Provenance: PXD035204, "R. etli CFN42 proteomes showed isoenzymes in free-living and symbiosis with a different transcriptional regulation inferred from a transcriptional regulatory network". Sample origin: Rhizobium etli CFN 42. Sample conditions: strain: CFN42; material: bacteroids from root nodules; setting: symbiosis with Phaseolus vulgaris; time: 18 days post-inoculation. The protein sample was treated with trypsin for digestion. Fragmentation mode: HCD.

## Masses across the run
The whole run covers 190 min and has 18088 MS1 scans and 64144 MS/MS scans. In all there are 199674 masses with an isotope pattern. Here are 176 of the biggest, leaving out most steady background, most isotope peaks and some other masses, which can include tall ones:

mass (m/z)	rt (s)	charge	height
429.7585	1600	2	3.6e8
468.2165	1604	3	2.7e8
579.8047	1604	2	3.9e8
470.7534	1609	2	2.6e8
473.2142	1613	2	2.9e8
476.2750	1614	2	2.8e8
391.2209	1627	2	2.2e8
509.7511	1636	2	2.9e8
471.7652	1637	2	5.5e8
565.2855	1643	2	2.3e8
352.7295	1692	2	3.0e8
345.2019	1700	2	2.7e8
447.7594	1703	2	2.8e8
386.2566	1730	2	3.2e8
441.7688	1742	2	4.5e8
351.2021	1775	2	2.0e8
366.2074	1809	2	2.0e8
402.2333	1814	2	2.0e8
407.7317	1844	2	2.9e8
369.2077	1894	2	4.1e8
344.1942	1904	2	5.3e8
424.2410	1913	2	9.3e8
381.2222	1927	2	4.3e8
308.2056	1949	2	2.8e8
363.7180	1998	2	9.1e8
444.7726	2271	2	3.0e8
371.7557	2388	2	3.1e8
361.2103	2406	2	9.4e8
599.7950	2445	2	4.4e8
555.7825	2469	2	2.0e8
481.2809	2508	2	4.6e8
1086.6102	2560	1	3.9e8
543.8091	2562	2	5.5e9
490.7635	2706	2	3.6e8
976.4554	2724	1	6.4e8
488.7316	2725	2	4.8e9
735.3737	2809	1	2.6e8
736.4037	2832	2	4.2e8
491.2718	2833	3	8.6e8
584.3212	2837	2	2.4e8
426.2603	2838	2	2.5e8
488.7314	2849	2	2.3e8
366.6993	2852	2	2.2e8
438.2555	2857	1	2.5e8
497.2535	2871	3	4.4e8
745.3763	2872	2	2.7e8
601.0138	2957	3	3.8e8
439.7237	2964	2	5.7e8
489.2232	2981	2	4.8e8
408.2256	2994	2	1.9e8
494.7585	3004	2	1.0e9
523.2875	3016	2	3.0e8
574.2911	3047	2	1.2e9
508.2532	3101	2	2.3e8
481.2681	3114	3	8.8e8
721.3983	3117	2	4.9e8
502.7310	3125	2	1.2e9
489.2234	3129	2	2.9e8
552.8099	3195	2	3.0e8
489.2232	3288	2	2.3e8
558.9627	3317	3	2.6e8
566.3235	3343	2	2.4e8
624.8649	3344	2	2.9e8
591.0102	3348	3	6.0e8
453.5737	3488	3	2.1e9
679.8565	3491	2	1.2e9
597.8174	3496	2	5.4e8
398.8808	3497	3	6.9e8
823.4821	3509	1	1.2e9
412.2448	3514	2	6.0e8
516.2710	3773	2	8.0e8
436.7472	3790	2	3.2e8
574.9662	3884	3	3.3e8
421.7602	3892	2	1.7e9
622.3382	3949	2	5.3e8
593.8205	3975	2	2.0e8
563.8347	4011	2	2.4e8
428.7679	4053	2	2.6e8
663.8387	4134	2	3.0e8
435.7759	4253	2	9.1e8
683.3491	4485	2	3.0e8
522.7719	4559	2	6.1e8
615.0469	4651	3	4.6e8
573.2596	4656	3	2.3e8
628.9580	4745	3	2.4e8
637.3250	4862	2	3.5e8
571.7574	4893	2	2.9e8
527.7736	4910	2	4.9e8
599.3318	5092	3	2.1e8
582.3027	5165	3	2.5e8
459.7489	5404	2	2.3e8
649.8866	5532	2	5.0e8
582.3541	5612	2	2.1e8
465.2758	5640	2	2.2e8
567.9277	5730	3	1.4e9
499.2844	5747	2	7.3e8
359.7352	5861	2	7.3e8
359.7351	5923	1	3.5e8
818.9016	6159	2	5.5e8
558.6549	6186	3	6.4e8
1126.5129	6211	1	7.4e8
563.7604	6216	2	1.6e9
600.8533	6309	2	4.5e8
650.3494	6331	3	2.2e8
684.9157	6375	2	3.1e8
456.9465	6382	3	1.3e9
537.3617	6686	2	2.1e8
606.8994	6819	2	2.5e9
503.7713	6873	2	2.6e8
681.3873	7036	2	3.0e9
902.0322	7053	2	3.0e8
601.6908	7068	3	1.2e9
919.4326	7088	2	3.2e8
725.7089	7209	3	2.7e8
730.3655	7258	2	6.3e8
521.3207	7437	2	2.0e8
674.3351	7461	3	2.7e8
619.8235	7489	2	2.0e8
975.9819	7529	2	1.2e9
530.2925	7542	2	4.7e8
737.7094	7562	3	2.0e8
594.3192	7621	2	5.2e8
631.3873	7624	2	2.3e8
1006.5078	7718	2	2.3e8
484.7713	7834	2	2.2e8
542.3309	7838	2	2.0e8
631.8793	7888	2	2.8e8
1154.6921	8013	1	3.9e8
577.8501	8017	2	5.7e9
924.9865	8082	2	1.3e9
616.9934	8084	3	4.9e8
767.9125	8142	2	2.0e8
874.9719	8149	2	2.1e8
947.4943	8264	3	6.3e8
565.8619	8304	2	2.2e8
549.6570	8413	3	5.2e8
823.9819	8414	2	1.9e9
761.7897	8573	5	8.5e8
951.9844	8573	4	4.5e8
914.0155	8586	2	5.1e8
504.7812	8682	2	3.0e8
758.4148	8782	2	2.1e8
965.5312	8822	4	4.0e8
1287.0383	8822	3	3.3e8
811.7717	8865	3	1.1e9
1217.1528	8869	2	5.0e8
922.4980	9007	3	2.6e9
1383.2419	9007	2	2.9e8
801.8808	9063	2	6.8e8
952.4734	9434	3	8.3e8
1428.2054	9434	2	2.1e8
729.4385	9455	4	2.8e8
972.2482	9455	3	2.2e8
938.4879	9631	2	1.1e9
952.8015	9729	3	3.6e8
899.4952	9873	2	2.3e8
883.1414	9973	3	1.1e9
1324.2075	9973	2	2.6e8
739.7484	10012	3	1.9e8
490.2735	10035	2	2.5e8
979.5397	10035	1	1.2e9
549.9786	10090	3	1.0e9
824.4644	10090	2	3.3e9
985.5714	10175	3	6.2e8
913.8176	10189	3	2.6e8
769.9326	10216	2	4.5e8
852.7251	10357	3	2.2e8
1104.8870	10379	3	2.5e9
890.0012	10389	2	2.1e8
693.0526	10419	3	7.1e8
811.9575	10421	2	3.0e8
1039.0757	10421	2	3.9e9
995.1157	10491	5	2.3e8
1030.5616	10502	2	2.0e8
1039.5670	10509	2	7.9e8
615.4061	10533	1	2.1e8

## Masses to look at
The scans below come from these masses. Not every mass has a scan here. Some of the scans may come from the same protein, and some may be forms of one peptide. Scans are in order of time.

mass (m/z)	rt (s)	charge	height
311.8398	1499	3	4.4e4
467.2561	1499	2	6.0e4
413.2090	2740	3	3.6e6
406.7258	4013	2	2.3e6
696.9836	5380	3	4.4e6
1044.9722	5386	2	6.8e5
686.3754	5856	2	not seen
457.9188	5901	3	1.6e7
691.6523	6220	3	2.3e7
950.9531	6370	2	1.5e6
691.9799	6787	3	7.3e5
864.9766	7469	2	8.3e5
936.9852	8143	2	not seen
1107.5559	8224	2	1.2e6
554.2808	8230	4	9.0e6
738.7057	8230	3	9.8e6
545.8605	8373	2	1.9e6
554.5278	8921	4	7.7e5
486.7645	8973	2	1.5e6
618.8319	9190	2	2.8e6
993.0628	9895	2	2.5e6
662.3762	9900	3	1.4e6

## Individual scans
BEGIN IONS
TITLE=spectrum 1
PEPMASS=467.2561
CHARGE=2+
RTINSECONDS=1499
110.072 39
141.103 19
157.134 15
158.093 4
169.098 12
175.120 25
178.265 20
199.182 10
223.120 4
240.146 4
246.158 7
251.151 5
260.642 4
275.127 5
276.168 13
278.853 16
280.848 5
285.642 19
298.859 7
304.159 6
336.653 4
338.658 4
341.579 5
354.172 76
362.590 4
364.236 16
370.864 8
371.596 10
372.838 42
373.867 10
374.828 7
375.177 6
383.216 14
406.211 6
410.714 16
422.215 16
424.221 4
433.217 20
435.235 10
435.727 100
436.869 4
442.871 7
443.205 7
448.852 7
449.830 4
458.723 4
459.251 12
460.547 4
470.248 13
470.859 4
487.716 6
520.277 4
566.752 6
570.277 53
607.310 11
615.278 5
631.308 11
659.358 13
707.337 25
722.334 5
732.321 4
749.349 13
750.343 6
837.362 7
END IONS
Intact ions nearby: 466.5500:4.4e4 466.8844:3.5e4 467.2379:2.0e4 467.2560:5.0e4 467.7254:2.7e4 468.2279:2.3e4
Ions assigned:
175.120 → y1
433.217 → y4
570.277 → y5
285.642 → y5^2
707.337 → y6
354.172 → y6^2
410.714 → y7^2
364.236 → b3
251.151 → b4^2
158.093 → y1-NH3
199.182 → a2
110.072 → imm(H)
Ranked matches:
  ILHHNSGR, probability 0.98
Source protein: Catalase-peroxidase (katG, Q2JZT8)

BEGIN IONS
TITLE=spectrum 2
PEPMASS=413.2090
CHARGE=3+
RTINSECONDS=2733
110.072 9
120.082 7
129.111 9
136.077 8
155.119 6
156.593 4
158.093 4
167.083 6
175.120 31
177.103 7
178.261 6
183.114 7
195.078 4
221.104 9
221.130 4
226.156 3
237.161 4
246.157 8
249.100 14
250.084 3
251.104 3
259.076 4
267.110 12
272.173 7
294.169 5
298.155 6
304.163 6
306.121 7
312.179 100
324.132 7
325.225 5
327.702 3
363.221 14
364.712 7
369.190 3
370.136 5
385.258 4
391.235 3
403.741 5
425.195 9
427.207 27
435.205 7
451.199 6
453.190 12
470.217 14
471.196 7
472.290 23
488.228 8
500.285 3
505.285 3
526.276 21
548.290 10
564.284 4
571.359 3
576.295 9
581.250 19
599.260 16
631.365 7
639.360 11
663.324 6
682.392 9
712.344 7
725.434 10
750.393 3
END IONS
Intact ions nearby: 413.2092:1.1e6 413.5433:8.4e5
Ions assigned:
175.120 → y1
312.179 → y2
156.593 → y2^2
427.207 → y3
526.276 → y4
639.360 → y5
267.110 → b2
324.132 → b3
471.196 → b4
599.260 → b5
712.344 → b6
158.093 → y1-NH3
294.169 → y2-H2O
750.393 → y6-NH3
249.100 → b2-H2O
306.121 → b3-H2O
453.190 → b4-H2O
581.250 → b5-H2O
470.217 → internal HGFQ
110.072 → imm(H)
120.082 → imm(F)
Ranked matches:
  EHGFQLVDHR, probability 0.99
Source protein: Ferric uptake regulation protein (fur, Q2KD86)

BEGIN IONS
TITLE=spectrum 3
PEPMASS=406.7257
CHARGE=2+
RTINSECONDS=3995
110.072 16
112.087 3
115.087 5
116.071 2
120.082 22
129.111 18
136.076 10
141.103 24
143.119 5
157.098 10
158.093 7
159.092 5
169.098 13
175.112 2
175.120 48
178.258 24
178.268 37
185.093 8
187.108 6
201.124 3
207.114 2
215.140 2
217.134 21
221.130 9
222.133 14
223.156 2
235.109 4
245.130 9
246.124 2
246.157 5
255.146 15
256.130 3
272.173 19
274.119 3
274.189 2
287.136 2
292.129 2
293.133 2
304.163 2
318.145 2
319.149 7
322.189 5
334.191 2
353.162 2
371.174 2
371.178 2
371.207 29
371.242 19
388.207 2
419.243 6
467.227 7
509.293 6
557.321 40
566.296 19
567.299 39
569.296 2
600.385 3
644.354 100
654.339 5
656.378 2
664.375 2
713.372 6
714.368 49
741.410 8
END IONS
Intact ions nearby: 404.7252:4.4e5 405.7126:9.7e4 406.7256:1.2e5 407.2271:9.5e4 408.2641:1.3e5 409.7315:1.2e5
Ions assigned:
175.120 → y1
272.173 → y2
371.242 → y3
557.321 → y4
644.354 → y5
741.410 → y6
371.207 → y6^2
169.098 → b2
256.130 → b3
158.093 → y1-NH3
255.146 → y2-NH3
141.103 → a2
157.098 → internal PS-CO
185.093 → internal PS
246.124 → internal SW-CO
274.119 → internal SW
353.162 → internal PSW-H2O
371.174 → internal PSW
567.299 → internal PSWVP
112.087 → imm(R-NH3)
159.092 → imm(W)
Ranked matches:
  APSWVPR, probability 0.99
Source protein: Probable cytochrome p450 protein (RHE_CH00051, Q2KE52)

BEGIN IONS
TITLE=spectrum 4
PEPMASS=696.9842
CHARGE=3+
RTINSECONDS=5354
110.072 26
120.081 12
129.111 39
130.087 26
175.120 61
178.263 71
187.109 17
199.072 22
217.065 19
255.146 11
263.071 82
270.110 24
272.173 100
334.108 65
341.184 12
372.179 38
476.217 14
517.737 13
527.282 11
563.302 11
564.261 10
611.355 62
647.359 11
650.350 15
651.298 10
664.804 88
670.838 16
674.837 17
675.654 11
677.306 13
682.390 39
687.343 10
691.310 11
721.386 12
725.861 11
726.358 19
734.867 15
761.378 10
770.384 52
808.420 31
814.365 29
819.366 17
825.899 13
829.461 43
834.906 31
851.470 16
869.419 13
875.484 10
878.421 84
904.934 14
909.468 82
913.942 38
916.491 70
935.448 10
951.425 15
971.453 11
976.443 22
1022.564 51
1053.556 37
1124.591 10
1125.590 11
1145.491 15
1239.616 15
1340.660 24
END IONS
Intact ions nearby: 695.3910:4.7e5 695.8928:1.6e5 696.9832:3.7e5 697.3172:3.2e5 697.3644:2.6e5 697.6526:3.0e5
Ions assigned:
175.120 → y1
272.173 → y2
611.355 → y5
682.390 → y6
829.461 → y7
916.491 → y8
1053.556 → y9
527.282 → y9^2
1124.591 → y10
1239.616 → y11
1340.660 → y12
670.838 → y12^2
734.867 → y13^2
770.384 → y14^2
834.906 → y15^2
878.421 → y16^2
913.942 → y17^2
971.453 → y18^2
263.071 → b2
334.108 → b3
255.146 → y2-NH3
725.861 → y13-H2O^2
726.358 → y13-NH3^2
761.378 → y14-H2O^2
825.899 → y15-H2O^2
869.419 → y16-H2O^2
904.934 → y17-H2O^2
199.072 → b2-CH4SO
270.110 → b3-CH4SO
675.654 → precursor-CH4SO^3
691.310 → precursor-NH3^3
110.072 → imm(H)
120.081 → imm(F)
1125.590 → y10+i
Ranked matches:
  M(+15.99)DASEAQTDAHSFAPLEPR, probability 0.99
Source protein: Catalase-peroxidase (katG, Q2JZT8)

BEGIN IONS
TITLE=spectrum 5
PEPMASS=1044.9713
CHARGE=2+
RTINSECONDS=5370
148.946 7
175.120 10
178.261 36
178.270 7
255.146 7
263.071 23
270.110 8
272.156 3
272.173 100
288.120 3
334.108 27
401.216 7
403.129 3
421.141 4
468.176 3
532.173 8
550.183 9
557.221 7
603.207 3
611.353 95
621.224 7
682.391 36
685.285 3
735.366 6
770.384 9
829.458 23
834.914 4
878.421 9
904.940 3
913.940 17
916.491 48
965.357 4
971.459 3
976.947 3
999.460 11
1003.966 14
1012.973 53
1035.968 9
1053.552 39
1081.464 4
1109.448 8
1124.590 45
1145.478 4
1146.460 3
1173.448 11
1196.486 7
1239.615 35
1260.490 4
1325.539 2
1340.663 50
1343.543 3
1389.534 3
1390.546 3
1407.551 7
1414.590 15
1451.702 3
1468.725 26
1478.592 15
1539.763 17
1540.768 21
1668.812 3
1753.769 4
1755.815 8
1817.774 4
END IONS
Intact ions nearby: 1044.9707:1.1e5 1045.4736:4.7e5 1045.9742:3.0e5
Same neutral mass as scan 4, at another charge and at about the same time. Recurring here: scan 4's y10, y11, y12, y14^2, y15^2, y16^2, y17^2 and y18^2.
Ions assigned:
175.120 → y1
272.173 → y2
401.216 → y3
611.353 → y5
682.391 → y6
829.458 → y7
916.491 → y8
1053.552 → y9
1124.590 → y10
1239.615 → y11
1340.663 → y12
1468.725 → y13
1539.763 → y14
770.384 → y14^2
1668.812 → y15
834.914 → y15^2
878.421 → y16^2
913.940 → y17^2
971.459 → y18^2
263.071 → b2
334.108 → b3
421.141 → b4
550.183 → b5
621.224 → b6
965.357 → b9
1173.448 → b11
1260.490 → b12
1407.551 → b13
1478.592 → b14
1817.774 → b17
255.146 → y2-NH3
1451.702 → y13-NH3
904.940 → y17-H2O^2
270.110 → b3-CH4SO
403.129 → b4-H2O
532.173 → b5-H2O
557.221 → b6-CH4SO
603.207 → b6-H2O
685.285 → b7-CH4SO
1109.448 → b11-CH4SO
1196.486 → b12-CH4SO
1389.534 → b13-H2O
1414.590 → b14-CH4SO
1753.769 → b17-CH4SO
1012.973 → precursor-CH4SO^2
1035.968 → precursor-H2O^2
288.120 → internal ASE
1390.546 → b13-H2O+i
1540.768 → y14+i
Ranked matches:
  M(+15.99)DASEAQTDAHSFAPLEPR, probability 0.99
Source protein: Catalase-peroxidase (katG, Q2JZT8)

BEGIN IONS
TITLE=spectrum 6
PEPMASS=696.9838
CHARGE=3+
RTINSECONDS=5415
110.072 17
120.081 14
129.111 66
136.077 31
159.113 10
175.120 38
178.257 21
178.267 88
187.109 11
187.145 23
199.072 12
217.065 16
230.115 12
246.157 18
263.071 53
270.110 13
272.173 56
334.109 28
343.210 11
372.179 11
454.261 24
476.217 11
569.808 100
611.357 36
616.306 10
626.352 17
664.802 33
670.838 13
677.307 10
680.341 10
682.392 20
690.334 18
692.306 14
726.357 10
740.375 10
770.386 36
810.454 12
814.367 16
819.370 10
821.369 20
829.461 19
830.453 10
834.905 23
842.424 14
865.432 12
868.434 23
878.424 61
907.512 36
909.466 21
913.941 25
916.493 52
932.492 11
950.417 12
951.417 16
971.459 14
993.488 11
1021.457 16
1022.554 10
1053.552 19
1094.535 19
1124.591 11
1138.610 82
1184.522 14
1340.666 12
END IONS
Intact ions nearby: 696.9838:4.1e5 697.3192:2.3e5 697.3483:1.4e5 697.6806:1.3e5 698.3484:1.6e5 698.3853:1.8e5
Same precursor as scan 4. Shared peaks include scan 4's y10, y12, y12^2, y14^2, y15^2, y16^2, y17^2 and y18^2.
Ions assigned:
175.120 → y1
272.173 → y2
611.357 → y5
682.392 → y6
829.461 → y7
916.493 → y8
1053.552 → y9
1124.591 → y10
1340.666 → y12
670.838 → y12^2
770.386 → y14^2
834.905 → y15^2
878.424 → y16^2
913.941 → y17^2
971.459 → y18^2
263.071 → b2
334.109 → b3
726.357 → y13-NH3^2
199.072 → b2-CH4SO
270.110 → b3-CH4SO
110.072 → imm(H)
120.081 → imm(F)
Ranked matches:
  M(+15.99)DASEAQTDAHSFAPLEPR, probability 0.99
Source protein: Catalase-peroxidase (katG, Q2JZT8)

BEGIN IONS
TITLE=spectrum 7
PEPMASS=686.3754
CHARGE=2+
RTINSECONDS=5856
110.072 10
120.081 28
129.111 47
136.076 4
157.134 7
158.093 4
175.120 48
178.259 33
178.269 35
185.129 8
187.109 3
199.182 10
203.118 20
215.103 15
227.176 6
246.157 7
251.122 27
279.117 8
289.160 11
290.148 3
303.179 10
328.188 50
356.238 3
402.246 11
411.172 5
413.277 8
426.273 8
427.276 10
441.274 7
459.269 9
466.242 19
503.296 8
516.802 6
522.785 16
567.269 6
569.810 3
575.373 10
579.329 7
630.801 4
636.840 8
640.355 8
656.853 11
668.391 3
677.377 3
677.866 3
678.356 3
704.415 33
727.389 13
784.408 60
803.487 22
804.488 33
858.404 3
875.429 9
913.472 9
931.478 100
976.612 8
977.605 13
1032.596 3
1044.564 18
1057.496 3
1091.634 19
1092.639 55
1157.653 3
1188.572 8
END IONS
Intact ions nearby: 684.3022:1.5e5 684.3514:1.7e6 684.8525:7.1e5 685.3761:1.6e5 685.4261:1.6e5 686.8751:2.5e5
Ions assigned:
175.120 → y1
503.296 → y4
640.355 → y5
727.389 → y6
784.408 → y7
931.478 → y8
466.242 → y8^2
1044.564 → y9
522.785 → y9^2
1157.653 → y10
579.329 → y10^2
636.840 → y11^2
215.103 → b2
328.188 → b3
441.274 → b4
158.093 → y1-NH3
913.472 → y8-H2O
187.109 → a2
413.277 → a4
677.377 → precursor-H2O^2
677.866 → precursor-NH3^2
199.182 → internal LI-CO
227.176 → internal LI
110.072 → imm(H)
120.081 → imm(F)
Ranked matches:
  VDLIFGSHSQLR, probability 0.99
Source protein: Catalase-peroxidase (katG, Q2JZT8)

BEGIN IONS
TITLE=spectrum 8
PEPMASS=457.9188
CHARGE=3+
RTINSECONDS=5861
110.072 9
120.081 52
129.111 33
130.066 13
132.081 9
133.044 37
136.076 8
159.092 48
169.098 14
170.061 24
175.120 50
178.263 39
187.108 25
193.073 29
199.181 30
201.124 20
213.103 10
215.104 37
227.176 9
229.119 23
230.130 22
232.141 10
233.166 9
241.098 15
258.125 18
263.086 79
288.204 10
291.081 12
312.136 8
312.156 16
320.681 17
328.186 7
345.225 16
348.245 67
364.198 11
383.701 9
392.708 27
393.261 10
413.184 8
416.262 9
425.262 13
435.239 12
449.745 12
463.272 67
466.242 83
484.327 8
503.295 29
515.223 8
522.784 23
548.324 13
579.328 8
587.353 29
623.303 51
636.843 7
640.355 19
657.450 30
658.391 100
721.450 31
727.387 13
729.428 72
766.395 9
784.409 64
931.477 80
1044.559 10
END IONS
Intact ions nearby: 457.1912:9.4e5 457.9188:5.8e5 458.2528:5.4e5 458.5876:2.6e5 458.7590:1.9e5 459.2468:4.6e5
The same neutral mass as scan 7, in a different charge state and at about the same time. Shared peaks include that scan's y6, y7, y8, y8^2, y9, y9^2, y10^2 and y11^2.
Ions assigned:
175.120 → y1
288.204 → y2
416.262 → y3
503.295 → y4
640.355 → y5
320.681 → y5^2
727.387 → y6
364.198 → y6^2
784.409 → y7
392.708 → y7^2
931.477 → y8
466.242 → y8^2
1044.559 → y9
522.784 → y9^2
579.328 → y10^2
636.843 → y11^2
215.104 → b2
328.186 → b3
766.395 → y7-H2O
383.701 → y7-H2O^2
187.108 → a2
110.072 → imm(H)
120.081 → imm(F)
Ranked matches:
  VDLIFGSHSQLR, probability 0.99
Source protein: Catalase-peroxidase (katG, Q2JZT8)
Probable second peptide in the scan: WAAELIGR, charge 2, m/z 458.26; its peaks: y2 232.141, b2 258.125, y3 345.225, y5 587.353, y6 658.391, y7 729.428

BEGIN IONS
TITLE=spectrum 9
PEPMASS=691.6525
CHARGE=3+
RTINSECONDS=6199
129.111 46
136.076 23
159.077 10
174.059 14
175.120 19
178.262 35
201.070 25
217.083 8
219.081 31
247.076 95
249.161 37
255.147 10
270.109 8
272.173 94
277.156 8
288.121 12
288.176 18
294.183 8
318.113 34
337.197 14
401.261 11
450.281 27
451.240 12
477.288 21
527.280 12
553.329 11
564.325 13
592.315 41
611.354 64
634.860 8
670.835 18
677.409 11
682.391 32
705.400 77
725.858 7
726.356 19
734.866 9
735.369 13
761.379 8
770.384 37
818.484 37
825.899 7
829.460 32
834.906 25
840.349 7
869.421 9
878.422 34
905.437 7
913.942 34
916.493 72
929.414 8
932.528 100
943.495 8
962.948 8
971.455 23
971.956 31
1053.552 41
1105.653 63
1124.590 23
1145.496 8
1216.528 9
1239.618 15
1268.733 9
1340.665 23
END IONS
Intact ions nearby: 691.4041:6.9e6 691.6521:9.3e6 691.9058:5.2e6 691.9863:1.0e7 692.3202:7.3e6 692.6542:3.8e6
Relative to scan 5, this peptide measures about 15.99 Da lighter. Recurring here: that scan's y10, y11, y12, y14^2, y15^2, y16^2, y17^2 and y18^2. Shifted by that mass: scan 5's b2 to 247.076, b3 to 318.113.
Ions assigned:
175.120 → y1
272.173 → y2
611.354 → y5
682.391 → y6
829.460 → y7
916.493 → y8
1053.552 → y9
527.280 → y9^2
1124.590 → y10
1239.618 → y11
1340.665 → y12
670.835 → y12^2
734.866 → y13^2
770.384 → y14^2
834.906 → y15^2
878.422 → y16^2
913.942 → y17^2
971.455 → y18^2
247.076 → b2
318.113 → b3
255.147 → y2-NH3
725.858 → y13-H2O^2
726.356 → y13-NH3^2
761.379 → y14-H2O^2
825.899 → y15-H2O^2
869.421 → y16-H2O^2
962.948 → y18-NH3^2
219.081 → a2
159.077 → internal AS
217.083 → internal SE
270.109 → internal ASE-H2O
288.121 → internal ASE
735.369 → y13^2+i
971.956 → y18^2+i
Ranked matches:
  MDASEAQTDAHSFAPLEPR, probability 0.99
Source protein: Catalase-peroxidase (katG, Q2JZT8)

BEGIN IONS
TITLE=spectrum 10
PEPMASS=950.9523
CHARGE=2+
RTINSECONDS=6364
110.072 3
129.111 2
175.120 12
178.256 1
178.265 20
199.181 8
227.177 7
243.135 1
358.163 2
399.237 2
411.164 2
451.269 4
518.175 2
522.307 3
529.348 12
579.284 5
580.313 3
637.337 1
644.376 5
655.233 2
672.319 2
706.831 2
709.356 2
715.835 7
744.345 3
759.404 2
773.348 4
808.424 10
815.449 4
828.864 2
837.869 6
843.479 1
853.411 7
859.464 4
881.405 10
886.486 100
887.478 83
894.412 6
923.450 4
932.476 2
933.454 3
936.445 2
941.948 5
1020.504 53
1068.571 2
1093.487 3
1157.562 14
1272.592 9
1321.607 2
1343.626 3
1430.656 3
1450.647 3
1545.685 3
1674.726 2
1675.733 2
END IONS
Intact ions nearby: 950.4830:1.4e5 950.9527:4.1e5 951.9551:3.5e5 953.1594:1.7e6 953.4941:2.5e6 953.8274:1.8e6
Ions assigned:
175.120 → y1
451.269 → y3
580.313 → y4
709.356 → y5
808.424 → y6
923.450 → y7
1020.504 → y8
1157.562 → y9
579.284 → y9^2
1272.592 → y10
1343.626 → y11
672.319 → y11^2
1430.656 → y12
715.835 → y12^2
1545.685 → y13
773.348 → y13^2
1674.726 → y14
837.869 → y14^2
894.412 → y15^2
227.177 → b2
744.345 → b7
881.405 → b8
1093.487 → b10
1321.607 → b12
1450.647 → b13
706.831 → y12-H2O^2
828.864 → y14-H2O^2
199.181 → a2
853.411 → a8
941.948 → precursor-H2O^2
243.135 → internal LE
358.163 → internal LED
411.164 → internal SADH
110.072 → imm(H)
1675.733 → y14+i
Ranked matches:
  ILEDSADHPDVEELYR, probability 0.99
Source protein: Ferric uptake regulation protein (fur, Q2KD86)

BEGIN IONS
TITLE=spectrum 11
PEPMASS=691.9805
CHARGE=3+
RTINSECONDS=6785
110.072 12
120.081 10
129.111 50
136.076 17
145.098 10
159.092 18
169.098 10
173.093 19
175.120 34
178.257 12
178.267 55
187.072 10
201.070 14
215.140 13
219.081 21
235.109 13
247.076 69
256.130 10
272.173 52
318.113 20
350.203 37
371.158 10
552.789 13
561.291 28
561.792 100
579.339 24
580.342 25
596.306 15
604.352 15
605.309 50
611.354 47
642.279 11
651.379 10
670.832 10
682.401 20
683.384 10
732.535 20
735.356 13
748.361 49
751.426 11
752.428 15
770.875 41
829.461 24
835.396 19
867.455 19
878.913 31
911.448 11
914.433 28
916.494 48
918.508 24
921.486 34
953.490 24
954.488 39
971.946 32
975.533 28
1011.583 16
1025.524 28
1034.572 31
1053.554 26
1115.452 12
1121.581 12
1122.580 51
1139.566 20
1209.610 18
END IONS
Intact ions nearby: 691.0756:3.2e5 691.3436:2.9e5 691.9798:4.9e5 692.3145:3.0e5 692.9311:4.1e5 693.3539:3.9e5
Against scan 9, this peptide measures about 0.98 Da heavier. The peaks in common include that scan's b3, y1, y2, y5, y7, y8, y9 and y12^2. Moved by the same mass, divided by the ion's charge: scan 9's y13^2 to 735.356, y14^2 to 770.875, y15^2 to 835.396, y16^2 to 878.913, y17^2 to 914.433.
Ions assigned:
175.120 → y1
272.173 → y2
611.354 → y5
829.461 → y7
916.494 → y8
1053.554 → y9
670.832 → y12^2
735.356 → y13^2
770.875 → y14^2
835.396 → y15^2
878.913 → y16^2
914.433 → y17^2
971.946 → y18^2
247.076 → b2
318.113 → b3
219.081 → a2
110.072 → imm(H)
120.081 → imm(F)
Ranked matches:
  MDASEAQ(+0.98)TDAHSFAPLEPR, probability 0.98
Source protein: Catalase-peroxidase (katG, Q2JZT8)

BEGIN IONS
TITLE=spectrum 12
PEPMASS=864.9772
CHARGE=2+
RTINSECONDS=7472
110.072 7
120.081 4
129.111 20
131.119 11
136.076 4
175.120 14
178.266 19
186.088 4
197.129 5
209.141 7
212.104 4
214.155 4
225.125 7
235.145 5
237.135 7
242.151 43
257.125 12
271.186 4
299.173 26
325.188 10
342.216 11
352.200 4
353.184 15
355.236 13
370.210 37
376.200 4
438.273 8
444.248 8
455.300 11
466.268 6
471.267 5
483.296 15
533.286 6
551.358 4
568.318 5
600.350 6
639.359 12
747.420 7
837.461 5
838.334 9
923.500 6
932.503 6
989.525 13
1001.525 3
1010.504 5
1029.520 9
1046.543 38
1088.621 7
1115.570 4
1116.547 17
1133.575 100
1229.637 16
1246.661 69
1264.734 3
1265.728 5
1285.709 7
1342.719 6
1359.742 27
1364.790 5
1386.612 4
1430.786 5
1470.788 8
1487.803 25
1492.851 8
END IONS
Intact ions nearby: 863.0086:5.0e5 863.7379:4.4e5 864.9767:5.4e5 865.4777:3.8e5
Ions assigned:
444.248 → y4
600.350 → y5
747.420 → y6
932.503 → y8
989.525 → y9
1046.543 → y10
1133.575 → y11
1246.661 → y12
1359.742 → y13
1430.786 → y14
1487.803 → y15
242.151 → b2
299.173 → b3
370.210 → b4
483.296 → b5
1285.709 → b13
1029.520 → y10-NH3
1115.570 → y11-H2O
1116.547 → y11-NH3
1229.637 → y12-NH3
1342.719 → y13-NH3
1470.788 → y15-NH3
225.125 → b2-NH3
352.200 → b4-H2O
353.184 → b4-NH3
466.268 → b5-NH3
214.155 → a2
342.216 → a4
455.300 → a5
186.088 → internal QG
257.125 → internal QGA
355.236 → internal GAII
120.081 → imm(F)
Ranked matches:
  LQGAIISGGGQFRPTLN, probability 0.99
Source protein: Protease protein (sohB, Q2KBU6)

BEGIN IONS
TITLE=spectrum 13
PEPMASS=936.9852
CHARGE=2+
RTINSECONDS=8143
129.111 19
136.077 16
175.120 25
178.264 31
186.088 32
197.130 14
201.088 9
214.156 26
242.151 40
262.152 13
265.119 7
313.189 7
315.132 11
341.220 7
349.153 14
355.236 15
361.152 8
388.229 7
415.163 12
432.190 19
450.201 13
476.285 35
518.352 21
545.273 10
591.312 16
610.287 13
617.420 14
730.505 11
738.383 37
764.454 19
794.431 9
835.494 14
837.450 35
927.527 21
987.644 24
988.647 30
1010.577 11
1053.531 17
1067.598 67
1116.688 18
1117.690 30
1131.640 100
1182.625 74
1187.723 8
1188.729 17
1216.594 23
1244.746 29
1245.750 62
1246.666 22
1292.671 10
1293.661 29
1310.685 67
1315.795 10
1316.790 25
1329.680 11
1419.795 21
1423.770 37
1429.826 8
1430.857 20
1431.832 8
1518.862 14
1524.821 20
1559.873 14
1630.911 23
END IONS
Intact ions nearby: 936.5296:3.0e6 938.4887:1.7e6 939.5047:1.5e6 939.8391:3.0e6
Ions assigned:
175.120 → y1
794.431 → y7
1053.531 → y9
1216.594 → y10
1329.680 → y11
136.077 → imm(Y)
Ranked matches:
  ALAWTLYC(+57.02)VANSPHIR selected as M+1, probability 0.55
Source protein: Probable cytochrome p450 protein (RHE_CH00051, Q2KE52), if the peptide is right

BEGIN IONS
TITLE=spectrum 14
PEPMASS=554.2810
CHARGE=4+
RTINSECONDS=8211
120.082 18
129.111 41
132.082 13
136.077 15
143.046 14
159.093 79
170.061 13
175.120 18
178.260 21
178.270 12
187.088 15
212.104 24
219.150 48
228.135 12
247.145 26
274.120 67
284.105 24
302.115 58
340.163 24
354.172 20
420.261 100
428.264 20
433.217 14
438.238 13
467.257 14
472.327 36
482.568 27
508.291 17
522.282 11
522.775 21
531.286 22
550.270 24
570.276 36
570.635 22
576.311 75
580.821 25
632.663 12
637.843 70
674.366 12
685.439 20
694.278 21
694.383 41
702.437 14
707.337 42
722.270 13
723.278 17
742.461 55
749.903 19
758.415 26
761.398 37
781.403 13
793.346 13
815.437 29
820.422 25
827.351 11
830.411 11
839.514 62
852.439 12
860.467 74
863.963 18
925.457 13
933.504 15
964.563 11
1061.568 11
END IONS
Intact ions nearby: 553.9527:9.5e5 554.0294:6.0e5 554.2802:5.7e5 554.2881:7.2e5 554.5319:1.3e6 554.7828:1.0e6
Against scan 1, this peptide measures about 1280.60 Da heavier. The peaks in common include that scan's y1, y4, y5, y6 and y6^2.
Ions assigned:
175.120 → y1
433.217 → y4
570.276 → y5
707.337 → y6
354.172 → y6^2
820.422 → y7
933.504 → y8
467.257 → y8^2
1061.568 → y9
531.286 → y9^2
580.821 → y10^2
637.843 → y11^2
694.383 → y12^2
758.415 → y13^2
815.437 → y14^2
863.963 → y15^2
576.311 → y15^3
302.115 → b2
827.351 → b6
522.282 → y9-H2O^2
522.775 → y9-NH3^2
749.903 → y13-NH3^2
284.105 → b2-H2O
274.120 → a2
212.104 → internal PN
228.135 → internal LN
340.163 → internal PNQ
159.093 → imm(W)
Ranked matches:
  DWWPNQLNVQILHHNSGR, probability 0.99
Source protein: Catalase-peroxidase (katG, Q2JZT8)

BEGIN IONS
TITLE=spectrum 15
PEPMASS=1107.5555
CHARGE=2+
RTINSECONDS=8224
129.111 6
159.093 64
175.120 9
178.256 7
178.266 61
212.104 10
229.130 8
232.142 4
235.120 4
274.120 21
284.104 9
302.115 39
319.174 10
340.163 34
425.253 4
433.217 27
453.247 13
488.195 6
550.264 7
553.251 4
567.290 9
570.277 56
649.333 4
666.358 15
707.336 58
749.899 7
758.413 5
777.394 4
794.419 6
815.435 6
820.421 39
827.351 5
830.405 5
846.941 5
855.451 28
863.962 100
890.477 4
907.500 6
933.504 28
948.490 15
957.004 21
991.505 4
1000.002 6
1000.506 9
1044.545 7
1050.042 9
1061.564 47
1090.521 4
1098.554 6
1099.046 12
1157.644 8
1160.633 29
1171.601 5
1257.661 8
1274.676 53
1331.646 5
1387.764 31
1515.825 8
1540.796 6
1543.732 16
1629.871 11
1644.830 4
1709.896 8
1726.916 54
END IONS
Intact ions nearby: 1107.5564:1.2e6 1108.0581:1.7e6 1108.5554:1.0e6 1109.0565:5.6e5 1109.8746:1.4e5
The same neutral mass as scan 14, in a different charge state and at about the same time. Recurring here: that scan's y5, y6, y7, y8, y9, y13^2, y14^2 and y15^2.
Ions assigned:
175.120 → y1
232.142 → y2
319.174 → y3
433.217 → y4
570.277 → y5
707.336 → y6
820.421 → y7
933.504 → y8
1061.564 → y9
1160.633 → y10
1274.676 → y11
1387.764 → y12
1515.825 → y13
758.413 → y13^2
1629.871 → y14
815.435 → y14^2
1726.916 → y15
863.962 → y15^2
957.004 → y16^2
1050.042 → y17^2
302.115 → b2
488.195 → b3
827.351 → b6
1644.830 → b13
553.251 → y5-NH3
1044.545 → y9-NH3
1257.661 → y11-NH3
749.899 → y13-NH3^2
1709.896 → y15-NH3
855.451 → y15-NH3^2
948.490 → y16-NH3^2
284.104 → b2-H2O
274.120 → a2
1098.554 → precursor-H2O^2
1099.046 → precursor-NH3^2
212.104 → internal PN
340.163 → internal PNQ
453.247 → internal PNQL
567.290 → internal PNQLN
666.358 → internal PNQLNV
159.093 → imm(W)
Ranked matches:
  DWWPNQLNVQILHHNSGR, probability 0.99
Source protein: Catalase-peroxidase (katG, Q2JZT8)

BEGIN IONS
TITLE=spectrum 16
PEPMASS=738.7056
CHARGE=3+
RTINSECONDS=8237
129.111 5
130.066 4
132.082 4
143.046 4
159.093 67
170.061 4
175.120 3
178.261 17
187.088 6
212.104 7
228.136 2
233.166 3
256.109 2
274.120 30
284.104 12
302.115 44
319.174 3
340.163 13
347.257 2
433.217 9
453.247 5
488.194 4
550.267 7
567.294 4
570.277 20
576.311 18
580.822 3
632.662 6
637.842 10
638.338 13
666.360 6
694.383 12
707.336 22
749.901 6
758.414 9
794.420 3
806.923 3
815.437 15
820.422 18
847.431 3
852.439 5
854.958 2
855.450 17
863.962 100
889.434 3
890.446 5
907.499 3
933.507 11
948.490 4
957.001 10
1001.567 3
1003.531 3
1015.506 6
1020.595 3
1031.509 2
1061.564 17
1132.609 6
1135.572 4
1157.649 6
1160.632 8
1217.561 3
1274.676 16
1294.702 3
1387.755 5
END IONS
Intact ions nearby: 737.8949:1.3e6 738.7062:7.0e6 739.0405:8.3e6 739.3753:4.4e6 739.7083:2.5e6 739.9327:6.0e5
The same neutral mass as scan 14, at another charge and at about the same time. The peaks in common include scan 14's y9, y10^2, y11^2, y12^2, y13^2, y14^2, y15^2 and y15^3.
Ions assigned:
175.120 → y1
319.174 → y3
433.217 → y4
570.277 → y5
707.336 → y6
820.422 → y7
933.507 → y8
1061.564 → y9
1160.632 → y10
580.822 → y10^2
1274.676 → y11
637.842 → y11^2
1387.755 → y12
694.383 → y12^2
758.414 → y13^2
815.437 → y14^2
863.962 → y15^2
576.311 → y15^3
957.001 → y16^2
638.338 → y16^3
302.115 → b2
488.194 → b3
749.901 → y13-NH3^2
806.923 → y14-NH3^2
854.958 → y15-H2O^2
855.450 → y15-NH3^2
948.490 → y16-NH3^2
284.104 → b2-H2O
274.120 → a2
212.104 → internal PN
228.136 → internal LN
340.163 → internal PNQ
453.247 → internal PNQL
567.294 → internal PNQLN
666.360 → internal PNQLNV
159.093 → imm(W)
Ranked matches:
  DWWPNQLNVQILHHNSGR, probability 0.99
Source protein: Catalase-peroxidase (katG, Q2JZT8)

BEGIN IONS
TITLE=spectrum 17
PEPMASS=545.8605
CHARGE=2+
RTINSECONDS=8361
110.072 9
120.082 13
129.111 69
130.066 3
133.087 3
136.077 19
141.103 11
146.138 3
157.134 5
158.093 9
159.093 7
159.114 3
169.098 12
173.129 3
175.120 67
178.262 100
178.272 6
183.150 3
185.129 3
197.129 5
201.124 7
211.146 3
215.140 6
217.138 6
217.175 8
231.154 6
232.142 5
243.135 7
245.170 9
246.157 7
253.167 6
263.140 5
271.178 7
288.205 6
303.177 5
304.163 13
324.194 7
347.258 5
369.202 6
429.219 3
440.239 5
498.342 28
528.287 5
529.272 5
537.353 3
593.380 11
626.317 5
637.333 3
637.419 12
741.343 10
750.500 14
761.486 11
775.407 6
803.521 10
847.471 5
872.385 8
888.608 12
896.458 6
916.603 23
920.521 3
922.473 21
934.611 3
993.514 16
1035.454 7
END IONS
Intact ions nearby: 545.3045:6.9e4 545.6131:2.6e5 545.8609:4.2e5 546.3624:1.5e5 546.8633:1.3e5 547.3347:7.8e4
Ions assigned:
175.120 → y1
288.205 → y2
498.342 → y4
324.194 → b3
593.380 → b5
803.521 → b7
916.603 → b8
158.093 → y1-NH3
271.178 → y2-NH3
637.419 → y5-NH3
750.500 → y6-NH3
197.129 → a2
888.608 → a8
537.353 → precursor-NH3^2
Ranked matches:
  (-17.03)-QLVLRPILR, probability 0.95
Source protein: Probable cytochrome p450 protein (RHE_CH00051, Q2KE52)

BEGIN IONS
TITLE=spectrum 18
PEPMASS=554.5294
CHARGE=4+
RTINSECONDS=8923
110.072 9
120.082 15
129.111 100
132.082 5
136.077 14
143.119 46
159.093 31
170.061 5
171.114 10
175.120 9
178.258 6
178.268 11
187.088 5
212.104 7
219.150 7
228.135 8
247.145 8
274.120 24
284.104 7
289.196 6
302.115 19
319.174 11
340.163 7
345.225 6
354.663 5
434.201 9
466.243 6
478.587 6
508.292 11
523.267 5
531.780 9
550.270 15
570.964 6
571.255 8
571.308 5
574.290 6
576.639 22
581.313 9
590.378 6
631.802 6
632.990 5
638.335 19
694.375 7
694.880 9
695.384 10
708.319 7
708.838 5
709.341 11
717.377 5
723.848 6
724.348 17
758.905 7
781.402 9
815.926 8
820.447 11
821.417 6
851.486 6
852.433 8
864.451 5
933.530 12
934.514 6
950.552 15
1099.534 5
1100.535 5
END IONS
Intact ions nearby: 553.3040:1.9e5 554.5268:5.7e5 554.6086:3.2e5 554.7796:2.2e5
Relative to scan 15, this peptide measures about 0.99 Da heavier. Shared peaks include that scan's b2, y1 and y3. Moved by the same mass, divided by the ion's charge: that scan's y4 to 434.201, y5 to 571.255, y6 to 708.319, y13^2 to 758.905, y14^2 to 815.926.
Ions assigned:
175.120 → y1
319.174 → y3
434.201 → y4
571.255 → y5
708.319 → y6
354.663 → y6^2
531.780 → y9^2
581.313 → y10^2
638.335 → y11^2
694.880 → y12^2
758.905 → y13^2
815.926 → y14^2
864.451 → y15^2
576.639 → y15^3
302.115 → b2
523.267 → y9-NH3^2
284.104 → b2-H2O
274.120 → a2
550.270 → precursor-NH3^4
340.163 → internal PNQ
110.072 → imm(H)
159.093 → imm(W)
695.384 → y12^2+i
Ranked matches:
  DWWPNQLNVQILHHN(+0.98)SGR, probability 0.98
Source protein: Catalase-peroxidase (katG, Q2JZT8)

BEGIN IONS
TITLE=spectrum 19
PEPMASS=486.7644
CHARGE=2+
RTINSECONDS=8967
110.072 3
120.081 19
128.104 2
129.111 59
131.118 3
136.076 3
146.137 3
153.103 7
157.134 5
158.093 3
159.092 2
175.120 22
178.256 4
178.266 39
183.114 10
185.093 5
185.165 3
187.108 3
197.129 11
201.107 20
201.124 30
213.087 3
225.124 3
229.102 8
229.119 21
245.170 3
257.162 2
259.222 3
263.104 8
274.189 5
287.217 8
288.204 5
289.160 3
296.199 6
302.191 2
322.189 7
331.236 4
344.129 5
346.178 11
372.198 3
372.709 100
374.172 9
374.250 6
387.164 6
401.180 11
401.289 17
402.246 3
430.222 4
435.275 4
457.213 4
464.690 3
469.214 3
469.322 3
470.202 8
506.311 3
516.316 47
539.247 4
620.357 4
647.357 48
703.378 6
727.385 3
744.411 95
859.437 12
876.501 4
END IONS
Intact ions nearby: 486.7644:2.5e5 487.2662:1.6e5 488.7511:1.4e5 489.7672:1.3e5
Ions assigned:
175.120 → y1
288.204 → y2
401.289 → y3
516.316 → y4
647.357 → y5
744.411 → y6
372.709 → y6^2
859.437 → y7
430.222 → y7^2
229.119 → b2
457.213 → b4
158.093 → y1-NH3
727.385 → y6-NH3
201.124 → a2
185.093 → internal DP-CO
201.107 → internal PM-CO
213.087 → internal DP
229.102 → internal PM
344.129 → internal DPM
Ranked matches:
  IDPMDLLR, probability 0.99
Source protein: Probable cytochrome p450 protein (RHE_CH00051, Q2KE52)

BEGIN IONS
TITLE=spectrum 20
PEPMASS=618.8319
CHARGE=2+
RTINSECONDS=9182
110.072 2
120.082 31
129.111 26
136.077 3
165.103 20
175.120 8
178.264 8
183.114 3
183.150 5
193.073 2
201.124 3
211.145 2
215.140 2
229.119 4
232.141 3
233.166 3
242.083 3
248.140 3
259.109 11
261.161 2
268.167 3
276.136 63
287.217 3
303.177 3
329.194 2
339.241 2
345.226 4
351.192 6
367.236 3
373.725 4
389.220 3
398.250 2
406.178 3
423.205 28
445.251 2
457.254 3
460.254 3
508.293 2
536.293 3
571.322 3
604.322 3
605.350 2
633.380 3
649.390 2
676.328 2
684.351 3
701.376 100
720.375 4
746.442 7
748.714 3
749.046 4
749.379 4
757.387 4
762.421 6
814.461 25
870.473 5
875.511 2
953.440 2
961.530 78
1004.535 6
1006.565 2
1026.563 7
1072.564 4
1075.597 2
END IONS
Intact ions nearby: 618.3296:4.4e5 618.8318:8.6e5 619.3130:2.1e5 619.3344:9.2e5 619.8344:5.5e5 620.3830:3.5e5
Ions assigned:
175.120 → y1
329.194 → y3
457.254 → y5
604.322 → y6
701.376 → y7
351.192 → y7^2
814.461 → y8
961.530 → y9
276.136 → b2
423.205 → b3
536.293 → b4
684.351 → y7-NH3
1072.564 → y10-NH3
259.109 → b2-NH3
406.178 → b3-NH3
248.140 → a2
508.293 → a4
183.150 → internal LP-CO
211.145 → internal LP
233.166 → internal FL-CO
261.161 → internal FL
389.220 → internal QFL
120.082 → imm(F)
Ranked matches:
  FQFLPFGAGPR, probability 0.99
Source protein: Probable cytochrome p450 protein (RHE_CH00051, Q2KE52)

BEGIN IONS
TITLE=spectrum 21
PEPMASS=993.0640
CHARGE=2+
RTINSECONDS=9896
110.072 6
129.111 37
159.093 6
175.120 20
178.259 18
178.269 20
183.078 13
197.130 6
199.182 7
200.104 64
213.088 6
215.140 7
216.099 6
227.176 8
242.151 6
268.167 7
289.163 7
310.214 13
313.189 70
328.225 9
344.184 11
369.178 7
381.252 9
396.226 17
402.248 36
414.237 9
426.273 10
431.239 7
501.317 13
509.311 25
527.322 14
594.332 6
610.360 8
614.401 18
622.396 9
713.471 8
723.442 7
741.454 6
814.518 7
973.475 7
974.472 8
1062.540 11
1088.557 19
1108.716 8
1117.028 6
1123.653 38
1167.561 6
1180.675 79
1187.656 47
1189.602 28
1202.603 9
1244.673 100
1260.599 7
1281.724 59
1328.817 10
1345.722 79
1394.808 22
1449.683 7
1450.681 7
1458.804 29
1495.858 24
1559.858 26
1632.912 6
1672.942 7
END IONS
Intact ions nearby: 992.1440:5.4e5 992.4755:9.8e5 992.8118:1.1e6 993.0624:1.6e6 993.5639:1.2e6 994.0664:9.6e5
Ions assigned:
175.120 → y1
402.248 → y4
501.317 → y5
614.401 → y6
713.471 → y7
814.518 → y8
1187.656 → y11
594.332 → y11^2
1244.673 → y12
1345.722 → y13
1458.804 → y14
1559.858 → y15
1672.942 → y16
200.104 → b2
313.189 → b3
426.273 → b4
527.322 → b5
741.454 → b7
1123.653 → y11-CH4SO
1180.675 → y12-CH4SO
1281.724 → y13-CH4SO
1394.808 → y14-CH4SO
1495.858 → y15-CH4SO
183.078 → b2-NH3
509.311 → b5-H2O
622.396 → b6-H2O
723.442 → b7-H2O
197.130 → internal LT-H2O
199.182 → internal LL-CO
215.140 → internal LT
227.176 → internal LL
242.151 → internal QL
310.214 → internal LLT-H2O
328.225 → internal LLT
Ranked matches:
  AQLLTLTGPEM(+15.99)TVLVGGLR, probability 0.99
Source protein: Catalase-peroxidase (katG, Q2JZT8)

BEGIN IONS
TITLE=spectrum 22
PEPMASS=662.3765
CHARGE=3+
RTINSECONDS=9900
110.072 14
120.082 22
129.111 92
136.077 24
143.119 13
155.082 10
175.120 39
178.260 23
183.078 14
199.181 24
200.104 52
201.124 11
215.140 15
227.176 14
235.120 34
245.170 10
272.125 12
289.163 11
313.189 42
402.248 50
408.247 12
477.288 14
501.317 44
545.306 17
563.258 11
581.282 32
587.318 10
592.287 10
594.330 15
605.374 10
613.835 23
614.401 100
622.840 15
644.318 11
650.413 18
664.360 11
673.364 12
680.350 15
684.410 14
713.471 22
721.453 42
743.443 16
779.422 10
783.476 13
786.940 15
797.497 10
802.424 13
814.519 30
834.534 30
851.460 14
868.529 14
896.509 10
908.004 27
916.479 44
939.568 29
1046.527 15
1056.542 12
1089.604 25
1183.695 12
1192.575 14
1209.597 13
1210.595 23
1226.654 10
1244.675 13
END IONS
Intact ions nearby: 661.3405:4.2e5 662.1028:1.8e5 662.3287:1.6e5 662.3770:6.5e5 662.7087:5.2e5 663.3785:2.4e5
Same neutral mass as scan 21, at another charge and at about the same time. Recurring here: scan 21's y1, y4, y5, y6, y7, y8, y11^2 and y12.
Ions assigned:
175.120 → y1
402.248 → y4
501.317 → y5
614.401 → y6
713.471 → y7
814.519 → y8
594.330 → y11^2
1244.675 → y12
622.840 → y12^2
673.364 → y13^2
200.104 → b2
313.189 → b3
797.497 → y8-NH3
1226.654 → y12-H2O
613.835 → y12-H2O^2
664.360 → y13-H2O^2
183.078 → b2-NH3
Ranked matches:
  AQLLTLTGPEM(+15.99)TVLVGGLR, probability 0.99
Source protein: Catalase-peroxidase (katG, Q2JZT8)
Probable second peptide in the scan: AAEIAALIADIPR, charge 2, m/z 662.39; its peaks: b3 272.125, y6 684.410, y8 868.529, y9 939.568

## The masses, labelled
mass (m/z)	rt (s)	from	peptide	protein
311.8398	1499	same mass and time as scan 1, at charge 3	ILHHNSGR	katG
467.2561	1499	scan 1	ILHHNSGR	katG
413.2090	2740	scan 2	EHGFQLVDHR	fur
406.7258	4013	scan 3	APSWVPR	Probable cytochrome p450 protein (Q2KE52)
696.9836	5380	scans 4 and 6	M(+15.99)DASEAQTDAHSFAPLEPR	katG
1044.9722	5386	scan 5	M(+15.99)DASEAQTDAHSFAPLEPR	katG
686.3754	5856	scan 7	VDLIFGSHSQLR	katG
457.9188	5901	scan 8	VDLIFGSHSQLR	katG
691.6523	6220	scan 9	MDASEAQTDAHSFAPLEPR	katG
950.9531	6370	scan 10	ILEDSADHPDVEELYR	fur
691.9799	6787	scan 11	MDASEAQ(+0.98)TDAHSFAPLEPR	katG
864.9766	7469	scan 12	LQGAIISGGGQFRPTLN	sohB
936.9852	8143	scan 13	ALAWTLYC(+57.02)VANSPHIR selected as M+1 (uncertain)	Probable cytochrome p450 protein (Q2KE52), if the peptide is right
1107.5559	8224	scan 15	DWWPNQLNVQILHHNSGR	katG
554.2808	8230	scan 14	DWWPNQLNVQILHHNSGR	katG
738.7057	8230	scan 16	DWWPNQLNVQILHHNSGR	katG
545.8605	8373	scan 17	(-17.03)-QLVLRPILR	Probable cytochrome p450 protein (Q2KE52)
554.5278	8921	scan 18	DWWPNQLNVQILHHN(+0.98)SGR	katG
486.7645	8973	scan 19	IDPMDLLR	Probable cytochrome p450 protein (Q2KE52)
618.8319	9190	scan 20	FQFLPFGAGPR	Probable cytochrome p450 protein (Q2KE52)
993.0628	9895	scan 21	AQLLTLTGPEM(+15.99)TVLVGGLR	katG
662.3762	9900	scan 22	AQLLTLTGPEM(+15.99)TVLVGGLR	katG

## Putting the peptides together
- Scans 1, 4, 5, 6, 7, 8, 9, 11, 14, 15, 16, 18, 21 and 22: 5 peptides of Catalase-peroxidase (katG, Q2JZT8). These scans cover residues 26-43, 559-577, 603-621 and 682-693 of its 728 residues.
- Scans 2 and 10: 2 peptides of Ferric uptake regulation protein (fur, Q2KD86). These scans cover residues 29-44 and 120-129 of its 142 residues.
- Scans 3, 17, 19 and 20: 4 peptides of Probable cytochrome p450 protein (RHE_CH00051, Q2KE52). These scans cover residues 83-91, 190-204 and 400-410 of its 470 residues. Scan 13 may belong here too.